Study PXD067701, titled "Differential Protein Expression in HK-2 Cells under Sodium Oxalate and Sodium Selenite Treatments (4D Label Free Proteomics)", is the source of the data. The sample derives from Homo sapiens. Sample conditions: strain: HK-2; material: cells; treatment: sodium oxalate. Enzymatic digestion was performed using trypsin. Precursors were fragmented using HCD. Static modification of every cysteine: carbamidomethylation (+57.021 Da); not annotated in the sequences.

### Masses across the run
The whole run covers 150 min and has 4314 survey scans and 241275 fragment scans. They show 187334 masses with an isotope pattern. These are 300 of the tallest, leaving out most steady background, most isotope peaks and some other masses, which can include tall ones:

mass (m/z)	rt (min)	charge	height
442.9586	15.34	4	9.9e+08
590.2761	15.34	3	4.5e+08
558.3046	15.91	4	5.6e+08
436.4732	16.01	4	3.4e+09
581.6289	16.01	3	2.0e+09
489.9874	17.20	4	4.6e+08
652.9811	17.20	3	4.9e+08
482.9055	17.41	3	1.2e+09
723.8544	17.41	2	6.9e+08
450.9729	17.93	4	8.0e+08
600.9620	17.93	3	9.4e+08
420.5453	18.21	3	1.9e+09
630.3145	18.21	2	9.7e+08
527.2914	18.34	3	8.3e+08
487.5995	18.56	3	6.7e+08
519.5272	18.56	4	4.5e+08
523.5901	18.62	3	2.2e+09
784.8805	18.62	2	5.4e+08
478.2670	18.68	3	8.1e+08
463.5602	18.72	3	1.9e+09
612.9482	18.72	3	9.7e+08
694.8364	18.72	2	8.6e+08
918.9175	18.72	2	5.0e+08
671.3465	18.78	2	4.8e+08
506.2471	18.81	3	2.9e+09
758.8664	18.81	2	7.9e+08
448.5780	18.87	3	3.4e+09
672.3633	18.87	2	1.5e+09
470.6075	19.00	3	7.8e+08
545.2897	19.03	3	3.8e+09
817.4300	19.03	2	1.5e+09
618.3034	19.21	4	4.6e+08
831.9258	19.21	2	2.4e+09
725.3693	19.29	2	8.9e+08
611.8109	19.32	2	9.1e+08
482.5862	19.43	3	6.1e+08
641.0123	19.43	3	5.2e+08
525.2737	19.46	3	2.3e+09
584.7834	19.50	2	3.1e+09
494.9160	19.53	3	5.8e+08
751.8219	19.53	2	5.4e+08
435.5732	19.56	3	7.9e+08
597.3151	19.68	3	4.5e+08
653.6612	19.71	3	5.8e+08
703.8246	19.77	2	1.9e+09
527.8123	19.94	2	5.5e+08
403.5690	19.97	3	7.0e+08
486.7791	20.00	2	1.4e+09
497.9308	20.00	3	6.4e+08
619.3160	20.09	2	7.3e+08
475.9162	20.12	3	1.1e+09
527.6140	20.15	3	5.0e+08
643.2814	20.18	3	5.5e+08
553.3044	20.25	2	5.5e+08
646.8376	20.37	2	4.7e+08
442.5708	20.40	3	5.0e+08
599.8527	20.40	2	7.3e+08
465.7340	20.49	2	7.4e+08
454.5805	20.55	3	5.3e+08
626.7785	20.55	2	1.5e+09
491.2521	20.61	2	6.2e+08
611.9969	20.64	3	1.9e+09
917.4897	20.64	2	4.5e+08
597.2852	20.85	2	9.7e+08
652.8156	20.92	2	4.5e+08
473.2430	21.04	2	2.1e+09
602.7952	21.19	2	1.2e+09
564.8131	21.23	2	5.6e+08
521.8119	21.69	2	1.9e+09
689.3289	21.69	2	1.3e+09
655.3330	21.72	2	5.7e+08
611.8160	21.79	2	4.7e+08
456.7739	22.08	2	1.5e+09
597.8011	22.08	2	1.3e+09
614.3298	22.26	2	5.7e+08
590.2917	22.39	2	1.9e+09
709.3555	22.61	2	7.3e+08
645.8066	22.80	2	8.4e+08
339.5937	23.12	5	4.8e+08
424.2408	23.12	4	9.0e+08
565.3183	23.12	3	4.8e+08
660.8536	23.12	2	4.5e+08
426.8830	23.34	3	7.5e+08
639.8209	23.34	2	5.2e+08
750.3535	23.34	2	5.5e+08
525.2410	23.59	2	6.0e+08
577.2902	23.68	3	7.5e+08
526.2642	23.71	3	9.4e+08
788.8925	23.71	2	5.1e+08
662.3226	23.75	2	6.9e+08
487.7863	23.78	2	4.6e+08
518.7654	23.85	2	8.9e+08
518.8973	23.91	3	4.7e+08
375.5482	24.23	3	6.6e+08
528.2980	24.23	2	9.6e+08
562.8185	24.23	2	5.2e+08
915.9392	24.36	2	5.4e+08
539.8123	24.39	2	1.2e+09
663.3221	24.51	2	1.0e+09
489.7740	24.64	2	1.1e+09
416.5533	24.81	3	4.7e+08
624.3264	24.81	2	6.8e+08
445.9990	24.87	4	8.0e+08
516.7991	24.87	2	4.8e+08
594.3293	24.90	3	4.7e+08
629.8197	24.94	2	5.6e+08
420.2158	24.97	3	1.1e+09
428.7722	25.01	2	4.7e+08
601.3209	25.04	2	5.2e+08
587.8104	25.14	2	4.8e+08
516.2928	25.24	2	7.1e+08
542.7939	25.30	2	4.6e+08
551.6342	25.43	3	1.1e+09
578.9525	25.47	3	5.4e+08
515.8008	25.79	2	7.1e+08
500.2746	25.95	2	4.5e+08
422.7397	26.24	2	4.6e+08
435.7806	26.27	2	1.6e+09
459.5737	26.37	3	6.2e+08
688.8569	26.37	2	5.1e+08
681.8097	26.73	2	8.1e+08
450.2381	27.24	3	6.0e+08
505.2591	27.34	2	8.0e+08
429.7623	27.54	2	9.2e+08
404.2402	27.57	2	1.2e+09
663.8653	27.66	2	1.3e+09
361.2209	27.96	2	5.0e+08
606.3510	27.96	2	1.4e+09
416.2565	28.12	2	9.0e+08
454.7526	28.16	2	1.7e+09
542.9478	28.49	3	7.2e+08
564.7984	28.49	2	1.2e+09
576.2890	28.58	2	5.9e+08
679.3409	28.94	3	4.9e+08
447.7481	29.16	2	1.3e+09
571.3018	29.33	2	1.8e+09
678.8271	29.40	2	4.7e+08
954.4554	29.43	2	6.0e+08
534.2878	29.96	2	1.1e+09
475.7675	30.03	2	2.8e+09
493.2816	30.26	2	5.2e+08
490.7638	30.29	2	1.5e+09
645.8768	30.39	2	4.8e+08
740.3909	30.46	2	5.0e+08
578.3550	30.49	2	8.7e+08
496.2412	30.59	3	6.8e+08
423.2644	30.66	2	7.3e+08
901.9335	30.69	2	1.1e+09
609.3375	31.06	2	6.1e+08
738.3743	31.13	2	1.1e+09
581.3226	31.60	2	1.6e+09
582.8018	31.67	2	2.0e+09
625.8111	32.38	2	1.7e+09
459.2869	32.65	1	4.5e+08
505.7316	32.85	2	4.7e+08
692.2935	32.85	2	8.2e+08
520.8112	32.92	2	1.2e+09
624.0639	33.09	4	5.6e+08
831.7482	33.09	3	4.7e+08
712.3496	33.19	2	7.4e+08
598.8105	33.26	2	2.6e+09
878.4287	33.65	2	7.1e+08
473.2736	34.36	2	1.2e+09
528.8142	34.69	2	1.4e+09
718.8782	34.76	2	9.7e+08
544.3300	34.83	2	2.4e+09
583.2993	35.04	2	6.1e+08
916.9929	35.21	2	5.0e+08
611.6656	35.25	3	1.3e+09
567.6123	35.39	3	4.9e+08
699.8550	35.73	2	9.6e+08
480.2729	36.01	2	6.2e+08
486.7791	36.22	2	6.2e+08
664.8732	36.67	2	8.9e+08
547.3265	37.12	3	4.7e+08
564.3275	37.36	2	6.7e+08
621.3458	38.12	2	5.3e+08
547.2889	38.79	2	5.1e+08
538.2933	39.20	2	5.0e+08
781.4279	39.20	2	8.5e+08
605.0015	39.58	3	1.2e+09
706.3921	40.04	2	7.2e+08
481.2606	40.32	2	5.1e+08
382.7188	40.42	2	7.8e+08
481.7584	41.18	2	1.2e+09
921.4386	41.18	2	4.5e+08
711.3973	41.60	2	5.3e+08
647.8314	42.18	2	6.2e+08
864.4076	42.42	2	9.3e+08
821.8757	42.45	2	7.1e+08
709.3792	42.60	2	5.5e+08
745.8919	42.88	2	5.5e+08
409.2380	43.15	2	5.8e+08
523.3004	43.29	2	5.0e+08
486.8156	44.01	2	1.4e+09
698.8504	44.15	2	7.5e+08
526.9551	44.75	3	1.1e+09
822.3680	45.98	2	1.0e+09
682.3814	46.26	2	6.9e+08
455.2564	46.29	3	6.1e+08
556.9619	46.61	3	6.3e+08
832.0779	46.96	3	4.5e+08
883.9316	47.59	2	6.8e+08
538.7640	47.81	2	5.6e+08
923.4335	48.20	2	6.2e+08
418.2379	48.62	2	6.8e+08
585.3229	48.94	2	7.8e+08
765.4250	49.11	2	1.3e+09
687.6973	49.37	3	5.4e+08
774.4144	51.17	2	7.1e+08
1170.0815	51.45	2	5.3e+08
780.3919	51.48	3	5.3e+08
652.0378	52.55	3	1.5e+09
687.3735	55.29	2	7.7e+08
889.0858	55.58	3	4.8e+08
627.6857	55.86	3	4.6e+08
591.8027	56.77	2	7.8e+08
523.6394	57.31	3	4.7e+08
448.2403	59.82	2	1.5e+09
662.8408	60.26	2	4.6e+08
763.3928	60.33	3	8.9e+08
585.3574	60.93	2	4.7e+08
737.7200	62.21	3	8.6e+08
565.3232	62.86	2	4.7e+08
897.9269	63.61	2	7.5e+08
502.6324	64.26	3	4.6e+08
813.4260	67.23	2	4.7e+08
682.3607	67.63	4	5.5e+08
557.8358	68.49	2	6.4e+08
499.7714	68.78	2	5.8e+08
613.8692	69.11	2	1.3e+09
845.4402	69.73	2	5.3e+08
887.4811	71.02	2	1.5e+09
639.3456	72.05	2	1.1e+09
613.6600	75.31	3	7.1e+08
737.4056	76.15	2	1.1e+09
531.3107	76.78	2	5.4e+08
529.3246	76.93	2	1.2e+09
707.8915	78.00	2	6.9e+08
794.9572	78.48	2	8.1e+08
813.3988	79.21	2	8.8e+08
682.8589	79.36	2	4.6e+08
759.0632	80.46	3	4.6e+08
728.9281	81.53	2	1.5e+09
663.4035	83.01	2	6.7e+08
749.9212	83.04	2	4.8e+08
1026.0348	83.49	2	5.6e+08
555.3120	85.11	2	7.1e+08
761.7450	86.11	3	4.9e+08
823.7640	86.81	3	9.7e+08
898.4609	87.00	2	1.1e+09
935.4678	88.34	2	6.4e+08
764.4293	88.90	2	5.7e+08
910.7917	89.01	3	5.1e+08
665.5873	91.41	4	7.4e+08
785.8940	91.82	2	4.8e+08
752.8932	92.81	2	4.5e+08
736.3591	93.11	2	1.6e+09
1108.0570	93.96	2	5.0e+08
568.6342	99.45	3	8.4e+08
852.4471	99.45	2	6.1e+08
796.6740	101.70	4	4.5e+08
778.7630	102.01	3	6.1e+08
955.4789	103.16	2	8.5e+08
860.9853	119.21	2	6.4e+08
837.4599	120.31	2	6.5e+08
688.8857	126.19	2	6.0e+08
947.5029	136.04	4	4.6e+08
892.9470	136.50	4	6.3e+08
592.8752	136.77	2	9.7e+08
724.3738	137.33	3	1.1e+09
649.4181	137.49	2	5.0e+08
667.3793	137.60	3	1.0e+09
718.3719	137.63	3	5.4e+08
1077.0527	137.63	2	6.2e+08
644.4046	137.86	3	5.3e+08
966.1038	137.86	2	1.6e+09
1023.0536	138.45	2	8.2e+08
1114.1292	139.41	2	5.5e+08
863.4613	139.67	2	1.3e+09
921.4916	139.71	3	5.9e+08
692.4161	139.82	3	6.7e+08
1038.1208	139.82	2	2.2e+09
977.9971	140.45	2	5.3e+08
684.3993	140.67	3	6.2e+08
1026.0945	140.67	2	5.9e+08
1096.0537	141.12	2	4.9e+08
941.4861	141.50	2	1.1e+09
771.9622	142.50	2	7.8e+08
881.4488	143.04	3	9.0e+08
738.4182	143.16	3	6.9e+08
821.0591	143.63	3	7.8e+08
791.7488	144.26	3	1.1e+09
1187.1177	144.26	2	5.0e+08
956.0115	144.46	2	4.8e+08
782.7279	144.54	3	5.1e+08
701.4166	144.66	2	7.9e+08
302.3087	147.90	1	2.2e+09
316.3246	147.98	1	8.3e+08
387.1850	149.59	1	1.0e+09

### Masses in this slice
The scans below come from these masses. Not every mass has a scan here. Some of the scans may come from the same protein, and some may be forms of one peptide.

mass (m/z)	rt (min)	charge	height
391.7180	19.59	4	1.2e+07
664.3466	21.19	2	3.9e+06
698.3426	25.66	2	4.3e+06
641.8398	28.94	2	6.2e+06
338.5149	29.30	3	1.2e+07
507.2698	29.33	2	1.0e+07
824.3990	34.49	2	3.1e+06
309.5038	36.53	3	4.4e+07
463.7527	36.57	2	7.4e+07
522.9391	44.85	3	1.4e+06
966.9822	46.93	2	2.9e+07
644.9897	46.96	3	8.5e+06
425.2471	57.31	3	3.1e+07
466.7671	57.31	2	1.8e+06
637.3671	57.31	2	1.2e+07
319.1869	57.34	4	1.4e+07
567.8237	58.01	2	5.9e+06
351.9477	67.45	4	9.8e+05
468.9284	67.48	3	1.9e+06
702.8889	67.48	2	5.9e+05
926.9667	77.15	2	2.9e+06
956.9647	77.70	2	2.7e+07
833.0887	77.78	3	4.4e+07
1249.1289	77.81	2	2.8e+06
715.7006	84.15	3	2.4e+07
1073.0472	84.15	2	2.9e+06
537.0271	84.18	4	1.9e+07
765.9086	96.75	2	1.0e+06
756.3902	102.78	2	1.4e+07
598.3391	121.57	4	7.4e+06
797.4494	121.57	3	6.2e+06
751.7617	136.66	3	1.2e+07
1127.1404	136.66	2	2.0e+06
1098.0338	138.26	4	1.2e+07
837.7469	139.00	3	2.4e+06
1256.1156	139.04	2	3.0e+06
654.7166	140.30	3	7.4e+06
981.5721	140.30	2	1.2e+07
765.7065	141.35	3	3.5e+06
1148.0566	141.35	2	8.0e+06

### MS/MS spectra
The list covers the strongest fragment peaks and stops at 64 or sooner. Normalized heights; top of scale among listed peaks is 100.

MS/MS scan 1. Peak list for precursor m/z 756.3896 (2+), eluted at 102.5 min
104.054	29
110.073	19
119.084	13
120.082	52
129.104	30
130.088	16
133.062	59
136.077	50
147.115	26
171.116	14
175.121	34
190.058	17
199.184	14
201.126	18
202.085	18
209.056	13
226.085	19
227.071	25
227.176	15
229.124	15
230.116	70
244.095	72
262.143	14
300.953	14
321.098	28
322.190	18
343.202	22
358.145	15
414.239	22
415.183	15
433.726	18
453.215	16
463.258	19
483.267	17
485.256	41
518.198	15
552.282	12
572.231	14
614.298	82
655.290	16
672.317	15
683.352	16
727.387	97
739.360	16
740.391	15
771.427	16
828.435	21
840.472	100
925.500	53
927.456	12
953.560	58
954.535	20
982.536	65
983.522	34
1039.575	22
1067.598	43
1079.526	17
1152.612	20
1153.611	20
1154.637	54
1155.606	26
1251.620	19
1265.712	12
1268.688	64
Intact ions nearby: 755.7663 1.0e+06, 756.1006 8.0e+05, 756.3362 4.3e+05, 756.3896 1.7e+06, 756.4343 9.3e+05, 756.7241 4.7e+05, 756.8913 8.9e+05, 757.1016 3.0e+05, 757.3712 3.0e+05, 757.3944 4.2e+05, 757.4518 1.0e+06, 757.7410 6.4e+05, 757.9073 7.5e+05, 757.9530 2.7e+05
Identified fragments: y1 175.121, y2 322.190, y3 485.256, y4 614.298, y5 727.387, y6 840.472, y7 953.560, y8 1067.598, y9 1154.637, y10 1268.688, b2 244.095, b3 358.145, b2-H2O 226.085, b2-NH3 227.071, int. LL-CO 199.184, int. NS 202.085, int. LL 227.176, F immonium 120.082, Y immonium 136.077
Top candidate: DQNSNLLIEYFR, 99%

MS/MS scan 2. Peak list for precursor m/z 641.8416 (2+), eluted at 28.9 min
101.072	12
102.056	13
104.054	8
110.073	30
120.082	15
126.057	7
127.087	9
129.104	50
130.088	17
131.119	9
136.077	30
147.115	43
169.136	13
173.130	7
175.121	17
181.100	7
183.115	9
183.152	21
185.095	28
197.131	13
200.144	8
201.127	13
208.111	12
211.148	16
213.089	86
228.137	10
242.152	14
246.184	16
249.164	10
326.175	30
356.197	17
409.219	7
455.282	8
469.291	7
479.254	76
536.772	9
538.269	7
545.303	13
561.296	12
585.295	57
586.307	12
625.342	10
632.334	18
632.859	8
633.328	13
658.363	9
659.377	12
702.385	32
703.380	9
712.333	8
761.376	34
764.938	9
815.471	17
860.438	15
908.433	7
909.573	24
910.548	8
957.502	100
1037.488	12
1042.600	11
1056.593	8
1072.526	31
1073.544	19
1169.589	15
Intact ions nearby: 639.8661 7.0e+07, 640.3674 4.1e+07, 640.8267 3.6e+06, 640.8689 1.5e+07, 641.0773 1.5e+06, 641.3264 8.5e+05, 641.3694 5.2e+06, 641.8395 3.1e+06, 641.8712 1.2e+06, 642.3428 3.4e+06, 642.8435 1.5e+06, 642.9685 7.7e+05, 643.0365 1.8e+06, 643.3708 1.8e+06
Identified fragments: y1 147.115, y2 246.184, y5 561.296, y6 632.334, y7 761.376, y8 860.438, y9 957.502, y9 2+ 479.254, y10 1072.526, y10 2+ 536.772, y11 1169.589, y11 2+ 585.295, b2 211.148, b3 326.175, b10 1037.488, y1-H2O 129.104, y1-NH3 130.088, a2 183.152, parent-NH3 2+ 633.328, int. PV-CO 169.136, int. PD-CO 185.095, int. PV 197.131, int. PD 213.089, E immonium 102.056
Top candidate: IPDPVEAGEEVK, 99%

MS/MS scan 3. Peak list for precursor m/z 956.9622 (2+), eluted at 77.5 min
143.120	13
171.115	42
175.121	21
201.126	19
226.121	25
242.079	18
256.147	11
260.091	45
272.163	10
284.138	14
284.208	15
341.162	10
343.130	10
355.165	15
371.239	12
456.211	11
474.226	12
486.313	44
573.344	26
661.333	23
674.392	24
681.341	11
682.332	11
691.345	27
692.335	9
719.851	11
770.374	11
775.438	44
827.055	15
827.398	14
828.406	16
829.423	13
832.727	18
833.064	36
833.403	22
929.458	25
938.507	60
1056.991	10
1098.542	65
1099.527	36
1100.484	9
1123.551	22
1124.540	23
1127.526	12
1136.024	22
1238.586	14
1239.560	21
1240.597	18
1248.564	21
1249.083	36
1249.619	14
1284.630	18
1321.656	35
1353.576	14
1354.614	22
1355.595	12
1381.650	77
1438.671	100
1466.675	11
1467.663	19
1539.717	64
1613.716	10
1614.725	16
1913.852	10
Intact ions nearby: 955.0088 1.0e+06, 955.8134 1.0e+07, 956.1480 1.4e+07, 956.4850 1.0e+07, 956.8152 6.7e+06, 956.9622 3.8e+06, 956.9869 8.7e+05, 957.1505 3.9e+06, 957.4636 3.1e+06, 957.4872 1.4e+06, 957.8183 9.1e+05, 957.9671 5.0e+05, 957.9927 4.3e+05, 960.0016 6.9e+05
Identified fragments: y1 175.121, y5 681.341, y6 828.406, y7 929.458, y9 1123.551, y10 1238.586, y11 1353.576, y12 1466.675, y13 1613.716, a3 272.163, y13 isotope 1614.725
Top candidate: GELFLDDGHTFNYQTR, 70%

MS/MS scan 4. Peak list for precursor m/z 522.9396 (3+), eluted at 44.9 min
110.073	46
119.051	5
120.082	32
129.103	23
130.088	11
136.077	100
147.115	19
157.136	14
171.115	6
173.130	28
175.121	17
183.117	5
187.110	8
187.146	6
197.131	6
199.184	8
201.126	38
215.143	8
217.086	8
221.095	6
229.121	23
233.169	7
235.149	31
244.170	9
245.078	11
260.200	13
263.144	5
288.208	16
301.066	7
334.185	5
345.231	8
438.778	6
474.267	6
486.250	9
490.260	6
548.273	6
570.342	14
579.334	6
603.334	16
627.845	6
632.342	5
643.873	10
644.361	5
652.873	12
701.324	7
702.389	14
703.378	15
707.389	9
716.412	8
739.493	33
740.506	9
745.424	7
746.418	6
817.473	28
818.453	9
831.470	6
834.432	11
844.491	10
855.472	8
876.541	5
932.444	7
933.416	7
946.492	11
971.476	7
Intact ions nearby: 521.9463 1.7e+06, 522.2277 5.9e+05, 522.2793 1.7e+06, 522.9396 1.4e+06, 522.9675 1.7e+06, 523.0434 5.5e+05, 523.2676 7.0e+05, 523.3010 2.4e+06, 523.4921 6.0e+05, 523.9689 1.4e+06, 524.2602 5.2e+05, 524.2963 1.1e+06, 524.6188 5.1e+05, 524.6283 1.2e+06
Identified fragments: y1 175.121, y2 288.208, y3 345.231, y6 632.342, y7 703.378, y8 834.432, y9 971.476, y9 2+ 486.250, b2 221.095, b3 334.185, H immonium 110.073, Y immonium 136.077
Top candidate: YGLYVHMATADGLR, 75%

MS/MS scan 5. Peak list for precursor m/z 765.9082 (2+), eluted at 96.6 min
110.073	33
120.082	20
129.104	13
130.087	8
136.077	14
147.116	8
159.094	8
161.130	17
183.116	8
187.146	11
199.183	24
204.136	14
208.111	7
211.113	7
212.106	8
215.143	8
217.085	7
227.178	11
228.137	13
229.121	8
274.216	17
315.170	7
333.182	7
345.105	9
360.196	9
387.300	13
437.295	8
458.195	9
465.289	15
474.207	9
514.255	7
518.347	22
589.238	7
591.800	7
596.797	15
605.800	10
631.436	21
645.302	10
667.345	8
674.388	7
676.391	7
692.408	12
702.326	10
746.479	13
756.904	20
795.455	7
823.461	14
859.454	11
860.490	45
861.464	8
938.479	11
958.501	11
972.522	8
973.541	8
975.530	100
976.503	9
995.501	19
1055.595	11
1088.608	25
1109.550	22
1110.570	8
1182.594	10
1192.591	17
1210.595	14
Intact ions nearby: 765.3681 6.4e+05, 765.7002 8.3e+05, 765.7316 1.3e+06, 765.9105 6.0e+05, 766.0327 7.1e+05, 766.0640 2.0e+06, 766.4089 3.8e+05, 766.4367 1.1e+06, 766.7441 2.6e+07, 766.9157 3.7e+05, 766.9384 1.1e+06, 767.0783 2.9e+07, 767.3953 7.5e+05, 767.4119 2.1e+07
Identified fragments: y5 645.302, y7 859.454, y8 972.522, b2-H2O 208.111, parent-H2O 2+ 756.904, H immonium 110.073, F immonium 120.082, W immonium 159.094
Top candidate: QPFWLTLHFEGR, 45% or IIKRGHECDAFGK, 15%

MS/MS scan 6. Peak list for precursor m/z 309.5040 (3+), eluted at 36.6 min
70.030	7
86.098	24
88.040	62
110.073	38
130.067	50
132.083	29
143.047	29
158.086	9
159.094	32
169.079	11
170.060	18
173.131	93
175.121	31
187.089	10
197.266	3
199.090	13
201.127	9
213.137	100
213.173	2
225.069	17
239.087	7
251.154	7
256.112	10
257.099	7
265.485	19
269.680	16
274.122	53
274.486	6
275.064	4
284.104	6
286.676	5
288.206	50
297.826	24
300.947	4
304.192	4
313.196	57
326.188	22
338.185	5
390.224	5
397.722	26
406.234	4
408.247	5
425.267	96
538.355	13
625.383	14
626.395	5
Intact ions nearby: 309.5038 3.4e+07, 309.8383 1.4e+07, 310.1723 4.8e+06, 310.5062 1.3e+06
Identified fragments: y1 175.121, y2 288.206, y3 425.267, y3 2+ 213.137, y4 538.355, y4 2+ 269.680, y5 625.383, y5 2+ 313.196, y6 2+ 406.234, y5-H2O 2+ 304.192, y6-NH3 2+ 397.722, b2-H2O 284.104, a1 88.040, a2 274.122, int. SI-CO 173.131, int. SI 201.127, int. IH 251.154, int. SIH 338.185, L/I immonium 86.098, H immonium 110.073, W immonium 159.094
Top candidate: DWSIHLR, 99%

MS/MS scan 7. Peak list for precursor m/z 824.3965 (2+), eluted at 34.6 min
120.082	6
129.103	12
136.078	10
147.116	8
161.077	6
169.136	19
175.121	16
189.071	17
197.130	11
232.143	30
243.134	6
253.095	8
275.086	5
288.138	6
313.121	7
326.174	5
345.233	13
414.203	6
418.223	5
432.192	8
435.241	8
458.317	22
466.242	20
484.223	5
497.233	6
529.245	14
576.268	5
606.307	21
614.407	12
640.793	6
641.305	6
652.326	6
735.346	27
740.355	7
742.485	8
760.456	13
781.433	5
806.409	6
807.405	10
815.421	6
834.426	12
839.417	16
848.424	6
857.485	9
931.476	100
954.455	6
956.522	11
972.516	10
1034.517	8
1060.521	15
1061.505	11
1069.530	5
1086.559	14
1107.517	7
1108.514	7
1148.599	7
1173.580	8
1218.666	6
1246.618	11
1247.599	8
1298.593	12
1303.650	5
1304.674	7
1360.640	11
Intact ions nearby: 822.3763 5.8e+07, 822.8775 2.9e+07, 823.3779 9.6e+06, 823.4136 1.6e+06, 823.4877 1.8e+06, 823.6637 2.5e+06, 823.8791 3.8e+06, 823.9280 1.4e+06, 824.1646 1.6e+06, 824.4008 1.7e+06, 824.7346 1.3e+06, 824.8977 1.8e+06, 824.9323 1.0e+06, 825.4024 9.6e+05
Identified fragments: y1 175.121, y2 232.143, y3 345.233, y4 458.317, y6 614.407, y8 857.485, y9 972.516, y10 1086.559, y11 1246.618, y12 1360.640, b2 189.071, b3 288.138, y10-NH3 1069.530, a2 161.077
Top candidate: GMVNCNDDQGVLLGR, 99%

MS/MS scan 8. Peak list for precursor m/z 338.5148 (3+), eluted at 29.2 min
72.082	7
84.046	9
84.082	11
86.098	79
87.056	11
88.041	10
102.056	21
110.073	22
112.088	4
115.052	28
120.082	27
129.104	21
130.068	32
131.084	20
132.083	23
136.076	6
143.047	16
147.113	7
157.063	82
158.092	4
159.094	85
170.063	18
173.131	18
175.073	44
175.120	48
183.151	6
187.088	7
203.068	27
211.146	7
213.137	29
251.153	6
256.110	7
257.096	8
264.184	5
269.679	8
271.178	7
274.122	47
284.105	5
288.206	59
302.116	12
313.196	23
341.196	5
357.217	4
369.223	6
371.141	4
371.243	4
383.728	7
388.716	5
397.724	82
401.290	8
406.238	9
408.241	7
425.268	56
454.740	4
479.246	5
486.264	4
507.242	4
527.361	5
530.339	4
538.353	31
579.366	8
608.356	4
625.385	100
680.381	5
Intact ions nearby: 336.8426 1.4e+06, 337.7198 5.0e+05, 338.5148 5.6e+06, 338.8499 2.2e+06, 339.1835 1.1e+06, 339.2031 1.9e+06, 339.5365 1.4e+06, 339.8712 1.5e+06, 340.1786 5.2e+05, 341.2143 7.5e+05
Compared with scan 6, this peptide measures about 87.03 Da heavier. Recurring here: that scan's y2, y3, y3 2+, y4, y4 2+, y5, y5 2+ and y6 2+.
Identified fragments: y1 175.120, y2 288.206, y3 425.268, y3 2+ 213.137, y4 538.353, y4 2+ 269.679, y5 625.385, y5 2+ 313.196, y6 2+ 406.238, b2 203.068, y1-NH3 158.092, y2-NH3 271.178, y3-NH3 408.241, y5-NH3 608.356, y6-NH3 2+ 397.724, y7-H2O 2+ 454.740, b3-H2O 371.141, a2 175.073, int. IH 251.153, int. WS-H2O 256.110, int. WS 274.122, int. DW 302.116, L/I immonium 86.098, D immonium 88.041, H immonium 110.073, R-NH3 immonium 112.088, W immonium 159.094
Top candidate: SDWSIHLR, 99%

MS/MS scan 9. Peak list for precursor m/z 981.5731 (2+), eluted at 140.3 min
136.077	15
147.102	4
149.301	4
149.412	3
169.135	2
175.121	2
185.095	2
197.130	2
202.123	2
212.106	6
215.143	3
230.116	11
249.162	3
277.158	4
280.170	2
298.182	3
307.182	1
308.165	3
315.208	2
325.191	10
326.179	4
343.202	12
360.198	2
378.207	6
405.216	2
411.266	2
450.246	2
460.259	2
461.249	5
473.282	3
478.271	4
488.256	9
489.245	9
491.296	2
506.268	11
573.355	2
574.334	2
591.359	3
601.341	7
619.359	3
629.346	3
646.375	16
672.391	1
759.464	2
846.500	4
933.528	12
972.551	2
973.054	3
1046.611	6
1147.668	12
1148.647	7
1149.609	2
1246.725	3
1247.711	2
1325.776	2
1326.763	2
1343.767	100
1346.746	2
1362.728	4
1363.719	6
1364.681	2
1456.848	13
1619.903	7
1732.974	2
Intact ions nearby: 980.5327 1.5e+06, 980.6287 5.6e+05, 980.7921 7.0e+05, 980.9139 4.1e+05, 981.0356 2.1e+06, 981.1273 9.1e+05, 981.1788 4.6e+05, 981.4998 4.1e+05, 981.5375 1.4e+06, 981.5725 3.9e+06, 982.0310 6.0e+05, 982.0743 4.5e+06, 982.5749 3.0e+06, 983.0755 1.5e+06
Identified fragments: y1 175.121, y3 450.246, y5 646.375, y6 759.464, y7 846.500, y8 933.528, y9 1046.611, y10 1147.668, y10 2+ 574.334, y11 1246.725, y12 1343.767, y12 2+ 672.391, y13 1456.848, y14 1619.903, y15 1732.974, b2 230.116, b3 343.202, b4 506.268, b5 619.359, y5-NH3 629.346, y12-H2O 1325.776, y12-NH3 1326.763, b2-H2O 212.106, b3-H2O 325.191, b3-NH3 326.179, b4-H2O 488.256, b4-NH3 489.245, b5-H2O 601.341, a2 202.123, a3 315.208, a4 478.271, a5 591.359, parent-H2O 2+ 972.551, parent-NH3 2+ 973.054, int. PV-CO 169.135, int. PV 197.130, int. TL 215.143, int. LY-CO 249.162, int. LY 277.158, int. PVT-H2O 280.170, int. PVT 298.182, int. TLY-H2O 360.198, int. TLY 378.207, int. LPVT 411.266, int. YLPV 473.282, int. TLYL 491.296, Y immonium 136.077
Top candidate: QTLYLPVTLSSIPVFQR, 99%

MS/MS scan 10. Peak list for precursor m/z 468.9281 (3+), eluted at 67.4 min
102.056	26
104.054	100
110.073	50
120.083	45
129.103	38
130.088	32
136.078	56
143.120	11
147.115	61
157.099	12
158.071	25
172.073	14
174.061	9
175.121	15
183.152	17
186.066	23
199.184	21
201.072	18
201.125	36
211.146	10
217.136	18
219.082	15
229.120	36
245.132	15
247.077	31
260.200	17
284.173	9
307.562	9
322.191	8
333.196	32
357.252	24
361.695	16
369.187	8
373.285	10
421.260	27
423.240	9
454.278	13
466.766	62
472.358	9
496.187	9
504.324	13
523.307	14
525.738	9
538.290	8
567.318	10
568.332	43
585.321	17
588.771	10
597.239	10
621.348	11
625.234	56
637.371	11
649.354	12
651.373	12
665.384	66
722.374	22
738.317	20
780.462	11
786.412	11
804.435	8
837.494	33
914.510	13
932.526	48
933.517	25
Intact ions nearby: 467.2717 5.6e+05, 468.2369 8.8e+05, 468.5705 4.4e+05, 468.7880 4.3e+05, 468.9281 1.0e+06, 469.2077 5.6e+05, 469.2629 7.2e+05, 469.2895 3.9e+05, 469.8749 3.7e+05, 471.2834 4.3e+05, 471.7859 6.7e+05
Identified fragments: y1 147.115, y2 284.173, y4 454.278, y5 585.321, y6 722.374, y6 2+ 361.695, y8 932.526, y8 2+ 466.766, y9 2+ 523.307, y11 2+ 637.371, b2 247.077, y1-H2O 129.103, y1-NH3 130.088, b6-H2O 665.384, a2 219.082, int. PLHMGL 649.354, M immonium 104.054, H immonium 110.073
Top candidate: MDLLPLHMGLHK, 99%

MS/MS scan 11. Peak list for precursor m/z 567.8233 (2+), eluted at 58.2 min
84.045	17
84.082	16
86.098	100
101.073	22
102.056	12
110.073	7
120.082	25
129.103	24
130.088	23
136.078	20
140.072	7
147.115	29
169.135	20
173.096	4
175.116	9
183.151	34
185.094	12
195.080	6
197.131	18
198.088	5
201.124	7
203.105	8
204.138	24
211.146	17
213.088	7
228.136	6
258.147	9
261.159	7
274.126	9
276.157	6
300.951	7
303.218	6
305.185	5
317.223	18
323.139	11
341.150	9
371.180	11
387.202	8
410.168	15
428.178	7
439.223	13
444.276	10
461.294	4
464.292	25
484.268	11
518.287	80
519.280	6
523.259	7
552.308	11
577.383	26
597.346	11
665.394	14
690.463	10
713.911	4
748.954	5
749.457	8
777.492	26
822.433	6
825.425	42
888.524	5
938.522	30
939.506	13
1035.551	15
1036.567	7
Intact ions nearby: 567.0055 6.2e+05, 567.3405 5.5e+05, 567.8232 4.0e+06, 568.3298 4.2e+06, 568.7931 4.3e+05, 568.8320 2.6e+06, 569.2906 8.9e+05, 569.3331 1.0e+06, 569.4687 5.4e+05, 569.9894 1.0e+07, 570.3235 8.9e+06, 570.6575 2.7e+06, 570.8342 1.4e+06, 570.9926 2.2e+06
Identified fragments: y1 147.115, y2 276.157, y3 439.223, y4 552.308, y5 665.394, y6 825.425, y7 938.522, y8 2+ 518.287, b2 197.131, y1-H2O 129.103, y1-NH3 130.088, y2-H2O 258.147, a2 169.135, int. PL-CO 183.151, int. PL 211.146, int. LC 274.126, int. PLC 371.180, int. PLCI 484.268, int. PLCIL 597.346, E-H2O immonium 84.045, K-NH3 immonium 84.082, L/I immonium 86.098, E immonium 102.056, Y immonium 136.078
Top candidate: VPLCILYEK, 99%

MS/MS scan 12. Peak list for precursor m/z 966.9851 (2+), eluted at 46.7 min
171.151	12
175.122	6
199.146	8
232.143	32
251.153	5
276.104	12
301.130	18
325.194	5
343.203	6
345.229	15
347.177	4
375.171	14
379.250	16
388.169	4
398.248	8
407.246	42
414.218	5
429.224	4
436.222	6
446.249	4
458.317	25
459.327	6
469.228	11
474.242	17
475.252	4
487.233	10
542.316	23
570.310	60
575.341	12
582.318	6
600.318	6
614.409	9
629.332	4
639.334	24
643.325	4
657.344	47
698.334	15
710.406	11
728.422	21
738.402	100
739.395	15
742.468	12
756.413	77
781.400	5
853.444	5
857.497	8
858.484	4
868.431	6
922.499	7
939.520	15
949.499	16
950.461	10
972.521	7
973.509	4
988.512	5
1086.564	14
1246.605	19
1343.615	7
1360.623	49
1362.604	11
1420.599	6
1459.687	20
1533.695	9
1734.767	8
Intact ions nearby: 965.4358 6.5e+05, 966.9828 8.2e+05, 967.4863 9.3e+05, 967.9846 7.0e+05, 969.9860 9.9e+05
Relative to scan 7, the neutral mass is about 285.18 Da heavier. Recurring here: that scan's y3, y4, y6, y8, y9, y10, y11 and y12. Moved by the same mass: scan 7's b2 to 474.242 (b5 here).
Identified fragments: y1 175.122, y2 232.143, y3 345.229, y4 458.317, y6 614.409, y7 742.468, y8 857.497, y9 972.521, y10 1086.564, y11 1246.605, y12 1360.623, y13 1459.687, b2 199.146, b4 343.203, b5 474.242, y12-NH3 1343.615, b4-H2O 325.194, a2 171.151, a5 446.249, int. SGM 276.104, int. VSGM 375.171, int. QGVL 398.248
Top candidate: VVSGMVNCNDDQGVLLGR, 99%

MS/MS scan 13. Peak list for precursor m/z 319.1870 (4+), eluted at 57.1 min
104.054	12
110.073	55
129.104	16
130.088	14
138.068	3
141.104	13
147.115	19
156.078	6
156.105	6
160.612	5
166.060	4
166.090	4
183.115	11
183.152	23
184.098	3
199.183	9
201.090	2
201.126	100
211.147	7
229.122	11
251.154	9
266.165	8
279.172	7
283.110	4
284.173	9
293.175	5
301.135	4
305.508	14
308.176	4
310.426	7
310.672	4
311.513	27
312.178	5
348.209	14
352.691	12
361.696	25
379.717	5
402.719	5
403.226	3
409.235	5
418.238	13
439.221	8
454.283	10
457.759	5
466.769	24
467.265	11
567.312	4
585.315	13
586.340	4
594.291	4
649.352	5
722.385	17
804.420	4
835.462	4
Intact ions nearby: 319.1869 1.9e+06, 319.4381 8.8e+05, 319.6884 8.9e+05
Relative to scan 10, the neutral mass is about 131.04 Da lighter. The peaks in common include scan 10's y1, y2, y4, y6, y6 2+ and y8 2+.
Identified fragments: y1 147.115, y2 284.173, y4 454.283, y6 722.385, y6 2+ 361.696, y7 835.462, y7 2+ 418.238, y8 2+ 466.769, y8 3+ 311.513, b2 229.122, y1-H2O 129.104, y1-NH3 130.088, y2-H2O 266.165, a2 201.126, int. LP-CO 183.152, int. LP 211.147, int. LH 251.154, int. GLH 308.176, int. PLH 348.209, int. LHMG 439.221, int. PLHMGL 649.352, M immonium 104.054, H immonium 110.073
Top candidate: DLLPLHMGLHK, 99%

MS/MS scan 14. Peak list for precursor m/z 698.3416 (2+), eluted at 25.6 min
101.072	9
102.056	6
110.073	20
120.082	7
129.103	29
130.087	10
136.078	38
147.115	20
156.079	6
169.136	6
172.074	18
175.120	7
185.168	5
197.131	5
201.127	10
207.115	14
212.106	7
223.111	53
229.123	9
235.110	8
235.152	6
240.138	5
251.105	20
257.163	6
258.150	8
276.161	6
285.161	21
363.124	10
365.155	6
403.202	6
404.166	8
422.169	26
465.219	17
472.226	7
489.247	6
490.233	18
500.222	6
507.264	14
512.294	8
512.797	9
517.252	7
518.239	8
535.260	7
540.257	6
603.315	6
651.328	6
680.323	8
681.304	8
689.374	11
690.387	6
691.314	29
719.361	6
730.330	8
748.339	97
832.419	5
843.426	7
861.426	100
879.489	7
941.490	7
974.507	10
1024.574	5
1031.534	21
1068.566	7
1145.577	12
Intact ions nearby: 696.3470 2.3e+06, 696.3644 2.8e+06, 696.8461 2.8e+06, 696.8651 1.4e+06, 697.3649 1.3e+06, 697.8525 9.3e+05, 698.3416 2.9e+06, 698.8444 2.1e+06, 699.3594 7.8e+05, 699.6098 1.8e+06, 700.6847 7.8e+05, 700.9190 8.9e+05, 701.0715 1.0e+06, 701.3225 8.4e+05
Identified fragments: y1 147.115, y4 465.219, y6 691.314, y7 748.339, y8 861.426, y9 974.507, y10 1031.534, y11 1145.577, b2 251.105, b3 365.155, b4 422.169, b5 535.260, y1-H2O 129.103, y1-NH3 130.087, y7-H2O 730.330, y8-H2O 843.426, y10-H2O 2+ 507.264, b4-H2O 404.166, b5-H2O 517.252, b5-NH3 518.239, a2 223.111, int. NG 172.074, int. NGI 285.161, E immonium 102.056, Y immonium 136.078
Top candidate: SYNGILGPECGTK, 99%

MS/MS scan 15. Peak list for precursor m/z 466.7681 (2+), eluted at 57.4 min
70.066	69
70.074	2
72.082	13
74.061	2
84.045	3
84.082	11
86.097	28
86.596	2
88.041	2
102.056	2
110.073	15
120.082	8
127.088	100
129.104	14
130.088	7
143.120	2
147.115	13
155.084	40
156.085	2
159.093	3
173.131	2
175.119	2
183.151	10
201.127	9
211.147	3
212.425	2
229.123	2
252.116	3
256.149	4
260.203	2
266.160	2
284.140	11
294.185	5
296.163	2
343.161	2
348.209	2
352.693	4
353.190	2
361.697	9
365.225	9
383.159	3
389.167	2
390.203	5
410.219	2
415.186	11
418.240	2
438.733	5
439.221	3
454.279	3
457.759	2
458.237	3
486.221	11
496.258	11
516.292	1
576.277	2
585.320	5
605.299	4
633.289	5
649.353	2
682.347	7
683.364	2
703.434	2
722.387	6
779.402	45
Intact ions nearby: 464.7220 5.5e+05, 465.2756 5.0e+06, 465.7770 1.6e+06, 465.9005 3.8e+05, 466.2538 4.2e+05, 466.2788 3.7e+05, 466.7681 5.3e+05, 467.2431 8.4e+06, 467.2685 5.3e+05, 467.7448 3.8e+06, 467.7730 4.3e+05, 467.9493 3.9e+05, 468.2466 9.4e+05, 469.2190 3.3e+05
Relative to scan 13, the neutral mass is about 341.20 Da lighter. Recurring here: that scan's y1, y4, y6, y6 2+ and y7 2+.
Identified fragments: y1 147.115, y4 454.279, y5 585.320, y6 722.387, y6 2+ 361.697, y7 2+ 418.240, b2 211.147, b3 348.209, b6 649.353, y1-H2O 129.104, y1-NH3 130.088, a2 183.151, parent-H2O 2+ 457.759, int. LHMG 439.221, P immonium 70.066, K-NH3 immonium 84.082, L/I immonium 86.097, H immonium 110.073
Top candidate: PLHMGLHK, 85%

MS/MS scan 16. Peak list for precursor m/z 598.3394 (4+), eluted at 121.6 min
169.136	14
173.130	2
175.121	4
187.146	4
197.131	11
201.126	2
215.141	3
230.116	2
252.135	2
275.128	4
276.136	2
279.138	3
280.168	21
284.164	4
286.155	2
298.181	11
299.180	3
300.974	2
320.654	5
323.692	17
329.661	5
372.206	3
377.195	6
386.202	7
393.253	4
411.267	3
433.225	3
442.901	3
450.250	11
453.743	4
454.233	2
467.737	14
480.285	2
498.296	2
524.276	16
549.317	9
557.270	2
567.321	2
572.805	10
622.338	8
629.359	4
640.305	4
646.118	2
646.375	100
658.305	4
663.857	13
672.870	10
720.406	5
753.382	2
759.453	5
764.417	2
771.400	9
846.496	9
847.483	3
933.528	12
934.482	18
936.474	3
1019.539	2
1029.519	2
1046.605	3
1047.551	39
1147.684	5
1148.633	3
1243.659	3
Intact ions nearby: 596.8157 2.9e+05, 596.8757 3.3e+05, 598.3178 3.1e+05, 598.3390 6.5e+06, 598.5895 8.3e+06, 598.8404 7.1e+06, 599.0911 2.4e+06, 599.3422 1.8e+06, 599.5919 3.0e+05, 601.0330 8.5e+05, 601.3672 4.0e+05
Against scan 9, the neutral mass is about 428.20 Da heavier. The peaks in common include scan 9's y1, y3, y5, y6, y7, y8 and y9. Moved by the same mass: scan 9's b2 to 658.305 (b6 here), b3 to 771.400 (b7 here), b5 to 1047.551 (b9 here).
Identified fragments: y1 175.121, y3 450.250, y4 549.317, y5 646.375, y5 2+ 323.692, y6 759.453, y7 846.496, y8 933.528, y9 1046.605, b2 275.128, b5 557.270, b5 2+ 279.138, b6 658.305, b6 2+ 329.661, b7 771.400, b7 2+ 386.202, b8 2+ 467.737, b9 1047.551, b9 2+ 524.276, b10 2+ 572.805, b11 1243.659, b11 2+ 622.338, b12 2+ 672.870, y2-NH3 286.155, y3-NH3 433.225, y5-NH3 629.359, b6-H2O 640.305, b6-H2O 2+ 320.654, b7-H2O 753.382, b7-H2O 2+ 377.195, b9-H2O 1029.519, b12-H2O 2+ 663.857, b13-H2O 2+ 720.406, b14-NH3 2+ 764.417, int. PV-CO 169.136, int. VT-CO 173.130, int. TL-CO 187.146, int. PV 197.131, int. VT 201.126, int. TL 215.141, int. QT 230.116, int. FQ 276.136, int. PVT-H2O 280.168, int. PVT 298.181, int. LPVT 411.267, int. PVTLS 498.296
Top candidate: HHGPQTLYLPVTLSSIPVFQR, 99%

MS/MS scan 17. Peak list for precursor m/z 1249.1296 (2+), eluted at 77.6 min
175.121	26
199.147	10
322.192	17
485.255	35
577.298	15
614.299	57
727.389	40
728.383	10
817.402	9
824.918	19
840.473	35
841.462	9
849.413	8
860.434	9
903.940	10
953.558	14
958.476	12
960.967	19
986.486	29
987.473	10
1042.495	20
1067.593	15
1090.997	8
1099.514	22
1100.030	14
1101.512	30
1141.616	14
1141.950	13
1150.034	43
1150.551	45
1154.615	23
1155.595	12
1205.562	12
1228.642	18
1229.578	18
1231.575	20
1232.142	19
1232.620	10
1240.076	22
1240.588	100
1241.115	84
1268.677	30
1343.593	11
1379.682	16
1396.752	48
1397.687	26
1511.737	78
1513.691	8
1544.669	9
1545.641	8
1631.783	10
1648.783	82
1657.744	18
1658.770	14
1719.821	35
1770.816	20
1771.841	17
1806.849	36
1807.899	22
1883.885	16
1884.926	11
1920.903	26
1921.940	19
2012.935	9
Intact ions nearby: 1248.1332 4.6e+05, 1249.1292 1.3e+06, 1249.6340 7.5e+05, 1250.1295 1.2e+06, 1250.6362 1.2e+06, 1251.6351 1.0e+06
Relative to scan 1, this peptide measures about 985.48 Da heavier. Shared peaks include that scan's y3, y4, y5, y6, y7, y8, y9 and y10. Moved by the same mass: that scan's b2 to 1229.578 (b11 here).
Identified fragments: y1 175.121, y2 322.192, y3 485.255, y4 614.299, y5 727.389, y6 840.473, y7 953.558, y8 1067.593, y9 1154.615, y10 1268.677, y12 1511.737, y13 1648.783, y13 2+ 824.918, y14 1719.821, y14 2+ 860.434, y15 1806.849, y15 2+ 903.940, y16 1920.903, y16 2+ 960.967, y17 2+ 1042.495, y18 2+ 1099.514, y19 2+ 1150.034, b2 199.147, b5 577.298, b8 849.413, b9 986.486, b10 1101.512, b11 1229.578, b12 1343.593, b14 1544.669, b15 1657.744, b16 1770.816, b18 2012.935, y11-NH3 1379.682, y13-NH3 1631.783, y18-NH3 2+ 1090.997, a9 958.476, parent-NH3 2+ 1240.588
Top candidate: VVTNYNSAHDQNSNLLIEYFR, 99%

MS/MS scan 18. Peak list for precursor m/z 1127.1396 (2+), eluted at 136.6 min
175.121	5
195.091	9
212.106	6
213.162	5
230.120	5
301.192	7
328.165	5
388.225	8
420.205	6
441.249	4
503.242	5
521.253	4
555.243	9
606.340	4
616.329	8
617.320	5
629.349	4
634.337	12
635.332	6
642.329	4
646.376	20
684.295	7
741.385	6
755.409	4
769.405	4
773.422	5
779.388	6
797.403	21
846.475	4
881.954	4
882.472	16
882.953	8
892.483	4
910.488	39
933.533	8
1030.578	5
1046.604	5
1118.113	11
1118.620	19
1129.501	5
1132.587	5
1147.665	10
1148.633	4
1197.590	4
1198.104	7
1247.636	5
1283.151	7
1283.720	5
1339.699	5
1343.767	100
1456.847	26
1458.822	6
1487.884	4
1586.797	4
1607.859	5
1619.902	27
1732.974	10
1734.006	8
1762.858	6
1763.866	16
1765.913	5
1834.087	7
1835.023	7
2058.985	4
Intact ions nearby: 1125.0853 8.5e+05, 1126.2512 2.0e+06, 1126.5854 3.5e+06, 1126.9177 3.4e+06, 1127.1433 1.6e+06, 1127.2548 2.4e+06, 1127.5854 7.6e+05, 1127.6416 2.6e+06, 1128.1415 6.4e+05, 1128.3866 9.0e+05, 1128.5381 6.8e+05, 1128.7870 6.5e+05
Against scan 16, the neutral mass is about 137.06 Da lighter. The peaks in common include scan 16's y1, y5, y8 and y9. Moved by the same mass: that scan's b5 to 420.205 (b4 here), b6 to 521.253 (b5 here), b7 to 634.337 (b6 here), b9 to 910.488 (b8 here).
Identified fragments: y1 175.121, y5 646.376, y7 846.475, y8 933.533, y9 1046.604, y10 1147.665, y12 1343.767, y13 1456.847, y14 1619.902, y15 1732.974, y16 1834.087, b2 195.091, b4 420.205, b5 521.253, b6 634.337, b7 797.403, b8 910.488, b15 1607.859, y5-NH3 629.349, b5-H2O 503.242, b6-H2O 616.329, b6-NH3 617.320, b7-H2O 779.388, b8-H2O 892.483, a6 606.340, a7 769.405, parent-H2O 2+ 1118.113, parent-NH3 2+ 1118.620
Top candidate: HGPQTLYLPVTLSSIPVFQR, 99%

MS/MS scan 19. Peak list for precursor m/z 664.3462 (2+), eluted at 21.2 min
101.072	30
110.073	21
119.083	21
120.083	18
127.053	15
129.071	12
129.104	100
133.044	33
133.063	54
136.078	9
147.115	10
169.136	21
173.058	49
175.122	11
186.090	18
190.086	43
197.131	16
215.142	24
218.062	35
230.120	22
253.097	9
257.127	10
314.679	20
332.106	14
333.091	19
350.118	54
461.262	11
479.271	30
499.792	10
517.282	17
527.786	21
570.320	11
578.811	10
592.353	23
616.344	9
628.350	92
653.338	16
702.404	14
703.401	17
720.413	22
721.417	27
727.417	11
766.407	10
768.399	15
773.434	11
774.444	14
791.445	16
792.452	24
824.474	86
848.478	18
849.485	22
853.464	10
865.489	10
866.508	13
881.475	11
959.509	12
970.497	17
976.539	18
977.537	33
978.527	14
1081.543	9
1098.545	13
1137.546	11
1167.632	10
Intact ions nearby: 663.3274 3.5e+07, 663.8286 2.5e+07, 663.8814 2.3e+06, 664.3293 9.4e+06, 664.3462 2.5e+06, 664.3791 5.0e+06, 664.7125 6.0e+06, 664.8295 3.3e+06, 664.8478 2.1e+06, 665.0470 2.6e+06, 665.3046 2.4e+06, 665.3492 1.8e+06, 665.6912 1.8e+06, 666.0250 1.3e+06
Identified fragments: y1 147.115, y6 653.338, y7 766.407, y9 970.497, y10 1098.545, y10-NH3 1081.543, F immonium 120.083, Y immonium 136.078
Top candidate: TQQGFIYQGSAK, 55%

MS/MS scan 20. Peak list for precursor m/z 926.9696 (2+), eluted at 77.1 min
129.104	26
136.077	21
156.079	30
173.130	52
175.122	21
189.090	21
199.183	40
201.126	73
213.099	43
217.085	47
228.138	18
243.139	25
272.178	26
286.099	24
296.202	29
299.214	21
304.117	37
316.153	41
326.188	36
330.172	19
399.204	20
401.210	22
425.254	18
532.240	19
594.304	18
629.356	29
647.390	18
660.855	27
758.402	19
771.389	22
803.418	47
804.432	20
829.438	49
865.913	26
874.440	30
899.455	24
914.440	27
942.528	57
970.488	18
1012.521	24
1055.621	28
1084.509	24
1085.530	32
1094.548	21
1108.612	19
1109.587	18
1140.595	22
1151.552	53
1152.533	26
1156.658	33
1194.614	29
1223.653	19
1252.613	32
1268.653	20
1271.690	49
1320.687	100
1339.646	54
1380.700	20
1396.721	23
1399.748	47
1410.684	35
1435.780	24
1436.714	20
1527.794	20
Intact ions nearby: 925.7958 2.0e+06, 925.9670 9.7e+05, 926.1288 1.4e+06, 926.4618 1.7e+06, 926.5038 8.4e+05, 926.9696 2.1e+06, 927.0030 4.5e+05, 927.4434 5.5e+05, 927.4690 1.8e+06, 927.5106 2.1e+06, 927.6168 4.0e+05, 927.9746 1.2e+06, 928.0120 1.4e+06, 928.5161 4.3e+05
Identified fragments: y1 156.079, y2 213.099, y3 326.188, y4 425.254, y8 803.418, y10 1094.548, y11 1151.552, y12 1252.613, y13 1339.646, y14 1410.684, b2 201.126, y9-NH3 914.440, b3-H2O 296.202, a2 173.130, int. SLE 330.172, int. SLEA 401.210, Y immonium 136.077
Top candidate: LSLEASTGYQGSSFVLGH, 99%

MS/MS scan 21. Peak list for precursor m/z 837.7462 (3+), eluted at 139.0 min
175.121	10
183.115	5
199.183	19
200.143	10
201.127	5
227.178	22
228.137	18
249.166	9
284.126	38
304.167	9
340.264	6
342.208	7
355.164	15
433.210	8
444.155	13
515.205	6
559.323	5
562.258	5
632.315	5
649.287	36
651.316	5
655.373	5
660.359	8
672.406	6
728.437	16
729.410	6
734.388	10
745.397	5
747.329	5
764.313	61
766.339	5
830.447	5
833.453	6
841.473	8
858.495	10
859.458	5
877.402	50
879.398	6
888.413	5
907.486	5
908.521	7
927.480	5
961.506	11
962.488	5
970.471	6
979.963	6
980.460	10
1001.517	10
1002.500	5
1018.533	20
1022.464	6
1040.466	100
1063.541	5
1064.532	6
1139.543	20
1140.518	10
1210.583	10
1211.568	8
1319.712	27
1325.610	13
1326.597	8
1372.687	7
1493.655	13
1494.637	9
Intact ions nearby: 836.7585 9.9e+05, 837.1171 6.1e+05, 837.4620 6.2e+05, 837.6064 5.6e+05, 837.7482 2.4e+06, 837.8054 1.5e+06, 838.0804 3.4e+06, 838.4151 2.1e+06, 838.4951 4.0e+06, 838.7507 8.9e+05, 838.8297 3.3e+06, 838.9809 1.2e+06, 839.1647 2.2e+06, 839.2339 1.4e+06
Identified fragments: y1 175.121, y2 304.167, y3 433.210, y4 562.258, y5 649.287, y6 764.313, y7 877.402, y8 1040.466, y9 1139.543, y10 1210.583, y11 1325.610, b2 227.178, b3 340.264, b6 672.406, b7 858.495, b8 1018.533, b12 1372.687, y8-H2O 1022.464, b7-NH3 841.473, b8-NH3 1001.517, a2 199.183, int. PAD 284.126, int. PADA 355.164
Top candidate: ILLFNAWCPADAVYLDSEEER, 99%

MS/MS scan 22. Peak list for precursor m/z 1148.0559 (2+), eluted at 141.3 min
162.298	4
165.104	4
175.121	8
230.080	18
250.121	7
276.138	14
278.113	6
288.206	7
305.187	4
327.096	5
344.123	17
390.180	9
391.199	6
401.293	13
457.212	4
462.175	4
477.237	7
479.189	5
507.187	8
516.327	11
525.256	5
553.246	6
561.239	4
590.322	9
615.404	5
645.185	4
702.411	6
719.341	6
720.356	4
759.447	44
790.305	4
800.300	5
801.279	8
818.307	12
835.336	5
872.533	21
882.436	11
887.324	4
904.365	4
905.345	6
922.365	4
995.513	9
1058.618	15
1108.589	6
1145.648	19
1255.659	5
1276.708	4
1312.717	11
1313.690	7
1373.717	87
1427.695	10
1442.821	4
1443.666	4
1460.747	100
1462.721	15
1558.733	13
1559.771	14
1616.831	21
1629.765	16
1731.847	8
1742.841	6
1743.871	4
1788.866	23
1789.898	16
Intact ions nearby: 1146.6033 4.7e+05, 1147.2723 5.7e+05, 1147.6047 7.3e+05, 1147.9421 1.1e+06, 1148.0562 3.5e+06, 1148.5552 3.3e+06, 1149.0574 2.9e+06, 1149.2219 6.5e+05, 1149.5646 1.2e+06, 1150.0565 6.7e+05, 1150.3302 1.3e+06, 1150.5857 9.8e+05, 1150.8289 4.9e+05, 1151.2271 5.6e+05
Identified fragments: y1 175.121, y2 288.206, y3 401.293, y4 516.327, y6 702.411, y7 759.447, y8 872.533, y9 1058.618, y10 1145.648, y11 1276.708, y12 1373.717, y13 1460.747, y15 1616.831, y16 1731.847, y17 1788.866, b2 230.080, b3 344.123, b4 507.187, b8 835.336, b9 922.365, b3-NH3 327.096, b8-NH3 818.307, b9-H2O 904.365, b9-NH3 905.345
Top candidate: DNNYGDGVSPMSWIGSVDILR, 99%

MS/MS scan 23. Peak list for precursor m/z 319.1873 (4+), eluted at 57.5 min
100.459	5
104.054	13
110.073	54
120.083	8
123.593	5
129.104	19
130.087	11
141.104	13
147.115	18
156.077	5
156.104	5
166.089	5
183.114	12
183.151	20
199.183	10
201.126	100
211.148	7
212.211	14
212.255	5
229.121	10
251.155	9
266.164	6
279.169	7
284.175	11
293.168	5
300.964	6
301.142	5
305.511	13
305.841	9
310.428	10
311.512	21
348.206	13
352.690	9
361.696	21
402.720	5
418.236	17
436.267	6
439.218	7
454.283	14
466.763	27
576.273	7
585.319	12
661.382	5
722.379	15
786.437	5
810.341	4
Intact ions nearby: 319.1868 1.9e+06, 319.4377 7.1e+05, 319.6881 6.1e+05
Same precursor as scan 13 and at about the same time. The peaks in common include that scan's y1, y2, y4, y6, y6 2+, y7 2+, y8 2+ and y8 3+.
Identified fragments: y1 147.115, y2 284.175, y4 454.283, y5 585.319, y5 2+ 293.168, y6 722.379, y6 2+ 361.696, y7 2+ 418.236, y8 2+ 466.763, y8 3+ 311.512, b2 229.121, y1-H2O 129.104, y1-NH3 130.087, y2-H2O 266.164, a2 201.126, int. LP-CO 183.151, int. LP 211.148, int. LH 251.155, int. PLH 348.206, int. LHMG 439.218, M immonium 104.054, H immonium 110.073
Top candidate: DLLPLHMGLHK, 99%

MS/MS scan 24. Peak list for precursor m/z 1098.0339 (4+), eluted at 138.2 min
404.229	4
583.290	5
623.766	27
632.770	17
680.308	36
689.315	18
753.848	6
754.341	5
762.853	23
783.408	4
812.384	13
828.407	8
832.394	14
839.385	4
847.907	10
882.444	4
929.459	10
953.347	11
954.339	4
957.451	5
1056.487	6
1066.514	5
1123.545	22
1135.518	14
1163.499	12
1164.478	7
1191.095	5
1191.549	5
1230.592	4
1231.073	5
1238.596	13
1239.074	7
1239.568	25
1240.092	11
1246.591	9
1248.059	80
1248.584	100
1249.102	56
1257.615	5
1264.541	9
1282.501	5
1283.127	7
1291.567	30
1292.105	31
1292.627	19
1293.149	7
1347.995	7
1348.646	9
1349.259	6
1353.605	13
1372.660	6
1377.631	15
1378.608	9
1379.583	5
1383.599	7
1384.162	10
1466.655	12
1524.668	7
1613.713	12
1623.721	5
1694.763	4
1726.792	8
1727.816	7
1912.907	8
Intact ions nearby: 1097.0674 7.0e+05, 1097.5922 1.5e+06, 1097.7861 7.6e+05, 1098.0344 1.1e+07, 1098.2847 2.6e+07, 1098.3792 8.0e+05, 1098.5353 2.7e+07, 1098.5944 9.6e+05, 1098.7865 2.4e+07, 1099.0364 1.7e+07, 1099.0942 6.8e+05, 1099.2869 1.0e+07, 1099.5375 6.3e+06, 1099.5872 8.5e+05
Identified fragments: y3 404.229, y6 828.407, y7 929.459, y8 1066.514, y9 1123.545, y11 1353.605, y12 1466.655, y13 1613.713, y14 1726.792, y16 1912.907, y18 2+ 1056.487, y20 2+ 1135.518, y22 2+ 1248.059, y22 3+ 832.394, b8 953.347, b10 1163.499, b11 1264.541, b11 2+ 632.770, b12 1377.631, b12 2+ 689.315, b13 1524.668, b13 2+ 762.853, b14 1623.721, b14 2+ 812.384, b15 1694.763, b15 2+ 847.907, b23 2+ 1239.074, y22-NH3 2+ 1239.568, b11-H2O 2+ 623.766, b12-H2O 2+ 680.308, b13-H2O 2+ 753.848, b13-NH3 2+ 754.341, b15-NH3 2+ 839.385, b23-NH3 2+ 1230.592, int. PQGTAQ 583.290
Top candidate: SSECMKDDPITLFVALSPQGTAQGELFLDDGHTFNYQTR, 99%

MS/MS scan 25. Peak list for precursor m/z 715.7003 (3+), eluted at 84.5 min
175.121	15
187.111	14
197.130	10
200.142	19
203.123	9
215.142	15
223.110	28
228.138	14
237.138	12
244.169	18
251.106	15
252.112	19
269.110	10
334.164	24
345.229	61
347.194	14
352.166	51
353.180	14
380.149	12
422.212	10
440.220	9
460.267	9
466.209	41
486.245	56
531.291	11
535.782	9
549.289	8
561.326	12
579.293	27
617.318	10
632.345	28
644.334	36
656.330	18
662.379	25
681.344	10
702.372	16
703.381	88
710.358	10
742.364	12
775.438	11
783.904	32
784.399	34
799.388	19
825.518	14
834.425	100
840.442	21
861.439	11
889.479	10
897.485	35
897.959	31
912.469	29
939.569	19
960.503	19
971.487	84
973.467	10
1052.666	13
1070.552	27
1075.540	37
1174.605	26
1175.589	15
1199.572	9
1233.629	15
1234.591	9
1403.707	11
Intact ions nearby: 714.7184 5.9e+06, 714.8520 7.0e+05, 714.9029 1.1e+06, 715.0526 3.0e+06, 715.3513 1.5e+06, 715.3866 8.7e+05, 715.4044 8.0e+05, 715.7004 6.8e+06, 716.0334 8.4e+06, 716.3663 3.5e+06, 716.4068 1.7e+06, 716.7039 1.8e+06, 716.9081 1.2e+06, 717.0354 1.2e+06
Identified fragments: y1 175.121, y3 345.229, y5 531.291, y6 632.345, y7 703.381, y8 834.425, y9 971.487, y9 2+ 486.245, y10 1070.552, y10 2+ 535.782, y11 1233.629, y11 2+ 617.318, y13 1403.707, y13 2+ 702.372, y14 2+ 783.904, y15 2+ 840.442, y17 3+ 644.334, b3 352.166, b4 466.209, b5 579.293, b6 742.364, b7 799.388, b8 912.469, b9 1075.540, b10 1174.605, b11 2+ 656.330, a2 187.111, int. NI-CO 200.142, int. NI 228.138, int. VH 237.138, int. HN 252.112, int. HM 269.110, y14 2+ isotope 784.399
Top candidate: DVHNIYGLYVHMATADGLR, 99%

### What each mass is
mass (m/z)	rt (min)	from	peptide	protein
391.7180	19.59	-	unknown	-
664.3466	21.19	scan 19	TQQGFIYQGSAK (uncertain)	TGM2, if the peptide is right
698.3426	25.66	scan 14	SYNGILGPECGTK	TGM2
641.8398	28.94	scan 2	IPDPVEAGEEVK	TGM2
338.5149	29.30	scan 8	SDWSIHLR	GANAB
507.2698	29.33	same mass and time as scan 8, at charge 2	SDWSIHLR	GANAB
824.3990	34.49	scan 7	GMVNCNDDQGVLLGR	TGM2
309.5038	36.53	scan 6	DWSIHLR	GANAB
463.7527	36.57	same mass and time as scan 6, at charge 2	DWSIHLR	GANAB
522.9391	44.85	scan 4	YGLYVHMATADGLR (uncertain)	GANAB, if the peptide is right
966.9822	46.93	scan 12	VVSGMVNCNDDQGVLLGR	TGM2
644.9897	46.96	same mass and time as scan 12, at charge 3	VVSGMVNCNDDQGVLLGR	TGM2
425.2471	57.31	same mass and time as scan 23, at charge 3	DLLPLHMGLHK	TGM2
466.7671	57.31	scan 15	PLHMGLHK	TGM2
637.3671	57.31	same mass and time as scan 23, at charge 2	DLLPLHMGLHK	TGM2
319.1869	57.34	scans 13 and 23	DLLPLHMGLHK	TGM2
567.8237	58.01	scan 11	VPLCILYEK	TGM2
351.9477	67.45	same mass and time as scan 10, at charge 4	MDLLPLHMGLHK	TGM2
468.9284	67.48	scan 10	MDLLPLHMGLHK	TGM2
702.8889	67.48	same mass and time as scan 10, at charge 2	MDLLPLHMGLHK	TGM2
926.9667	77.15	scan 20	LSLEASTGYQGSSFVLGH	TGM2
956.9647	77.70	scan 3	GELFLDDGHTFNYQTR (uncertain)	GANAB, if the peptide is right
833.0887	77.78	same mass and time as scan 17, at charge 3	VVTNYNSAHDQNSNLLIEYFR	TGM2
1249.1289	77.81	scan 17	VVTNYNSAHDQNSNLLIEYFR	TGM2
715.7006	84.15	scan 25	DVHNIYGLYVHMATADGLR	GANAB
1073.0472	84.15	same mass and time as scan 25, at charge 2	DVHNIYGLYVHMATADGLR	GANAB
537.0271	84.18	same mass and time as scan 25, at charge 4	DVHNIYGLYVHMATADGLR	GANAB
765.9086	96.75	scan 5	QPFWLTLHFEGR (only a guess)	TGM2, if the peptide is right
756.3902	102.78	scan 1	DQNSNLLIEYFR	TGM2
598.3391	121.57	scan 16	HHGPQTLYLPVTLSSIPVFQR	GANAB
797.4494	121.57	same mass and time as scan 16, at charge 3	HHGPQTLYLPVTLSSIPVFQR	GANAB
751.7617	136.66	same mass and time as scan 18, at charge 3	HGPQTLYLPVTLSSIPVFQR	GANAB
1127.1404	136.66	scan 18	HGPQTLYLPVTLSSIPVFQR	GANAB
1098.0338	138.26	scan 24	SSECMKDDPITLFVALSPQGTAQGELFLDDGHTFNYQTR	GANAB
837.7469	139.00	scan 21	ILLFNAWCPADAVYLDSEEER	TGM2
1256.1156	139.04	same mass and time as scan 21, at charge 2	ILLFNAWCPADAVYLDSEEER	TGM2
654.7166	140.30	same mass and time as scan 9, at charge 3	QTLYLPVTLSSIPVFQR	GANAB
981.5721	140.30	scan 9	QTLYLPVTLSSIPVFQR	GANAB
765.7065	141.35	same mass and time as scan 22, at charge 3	DNNYGDGVSPMSWIGSVDILR	TGM2
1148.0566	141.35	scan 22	DNNYGDGVSPMSWIGSVDILR	TGM2

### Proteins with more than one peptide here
- Scans 1, 2, 7, 10, 11, 12, 13, 14, 15, 17, 20, 21, 22 and 23: 13 peptides of Protein-glutamine gamma-glutamyltransferase 2 (TGM2, P21980). These scans cover residues 117-134, 136-156, 223-240, 242-262, 297-317, 515-527, 542-550, 638-649 and 652-663 of its 687 residues. Scans 5 and 19 may belong here too.
- Scans 6, 8, 9, 16, 18, 24 and 25: 7 peptides of Neutral alpha-glucosidase AB (GANAB, Q14697). These scans cover residues 570-588, 785-805, 819-857 and 937-944 of its 944 residues. Scans 3 and 4 may belong here too.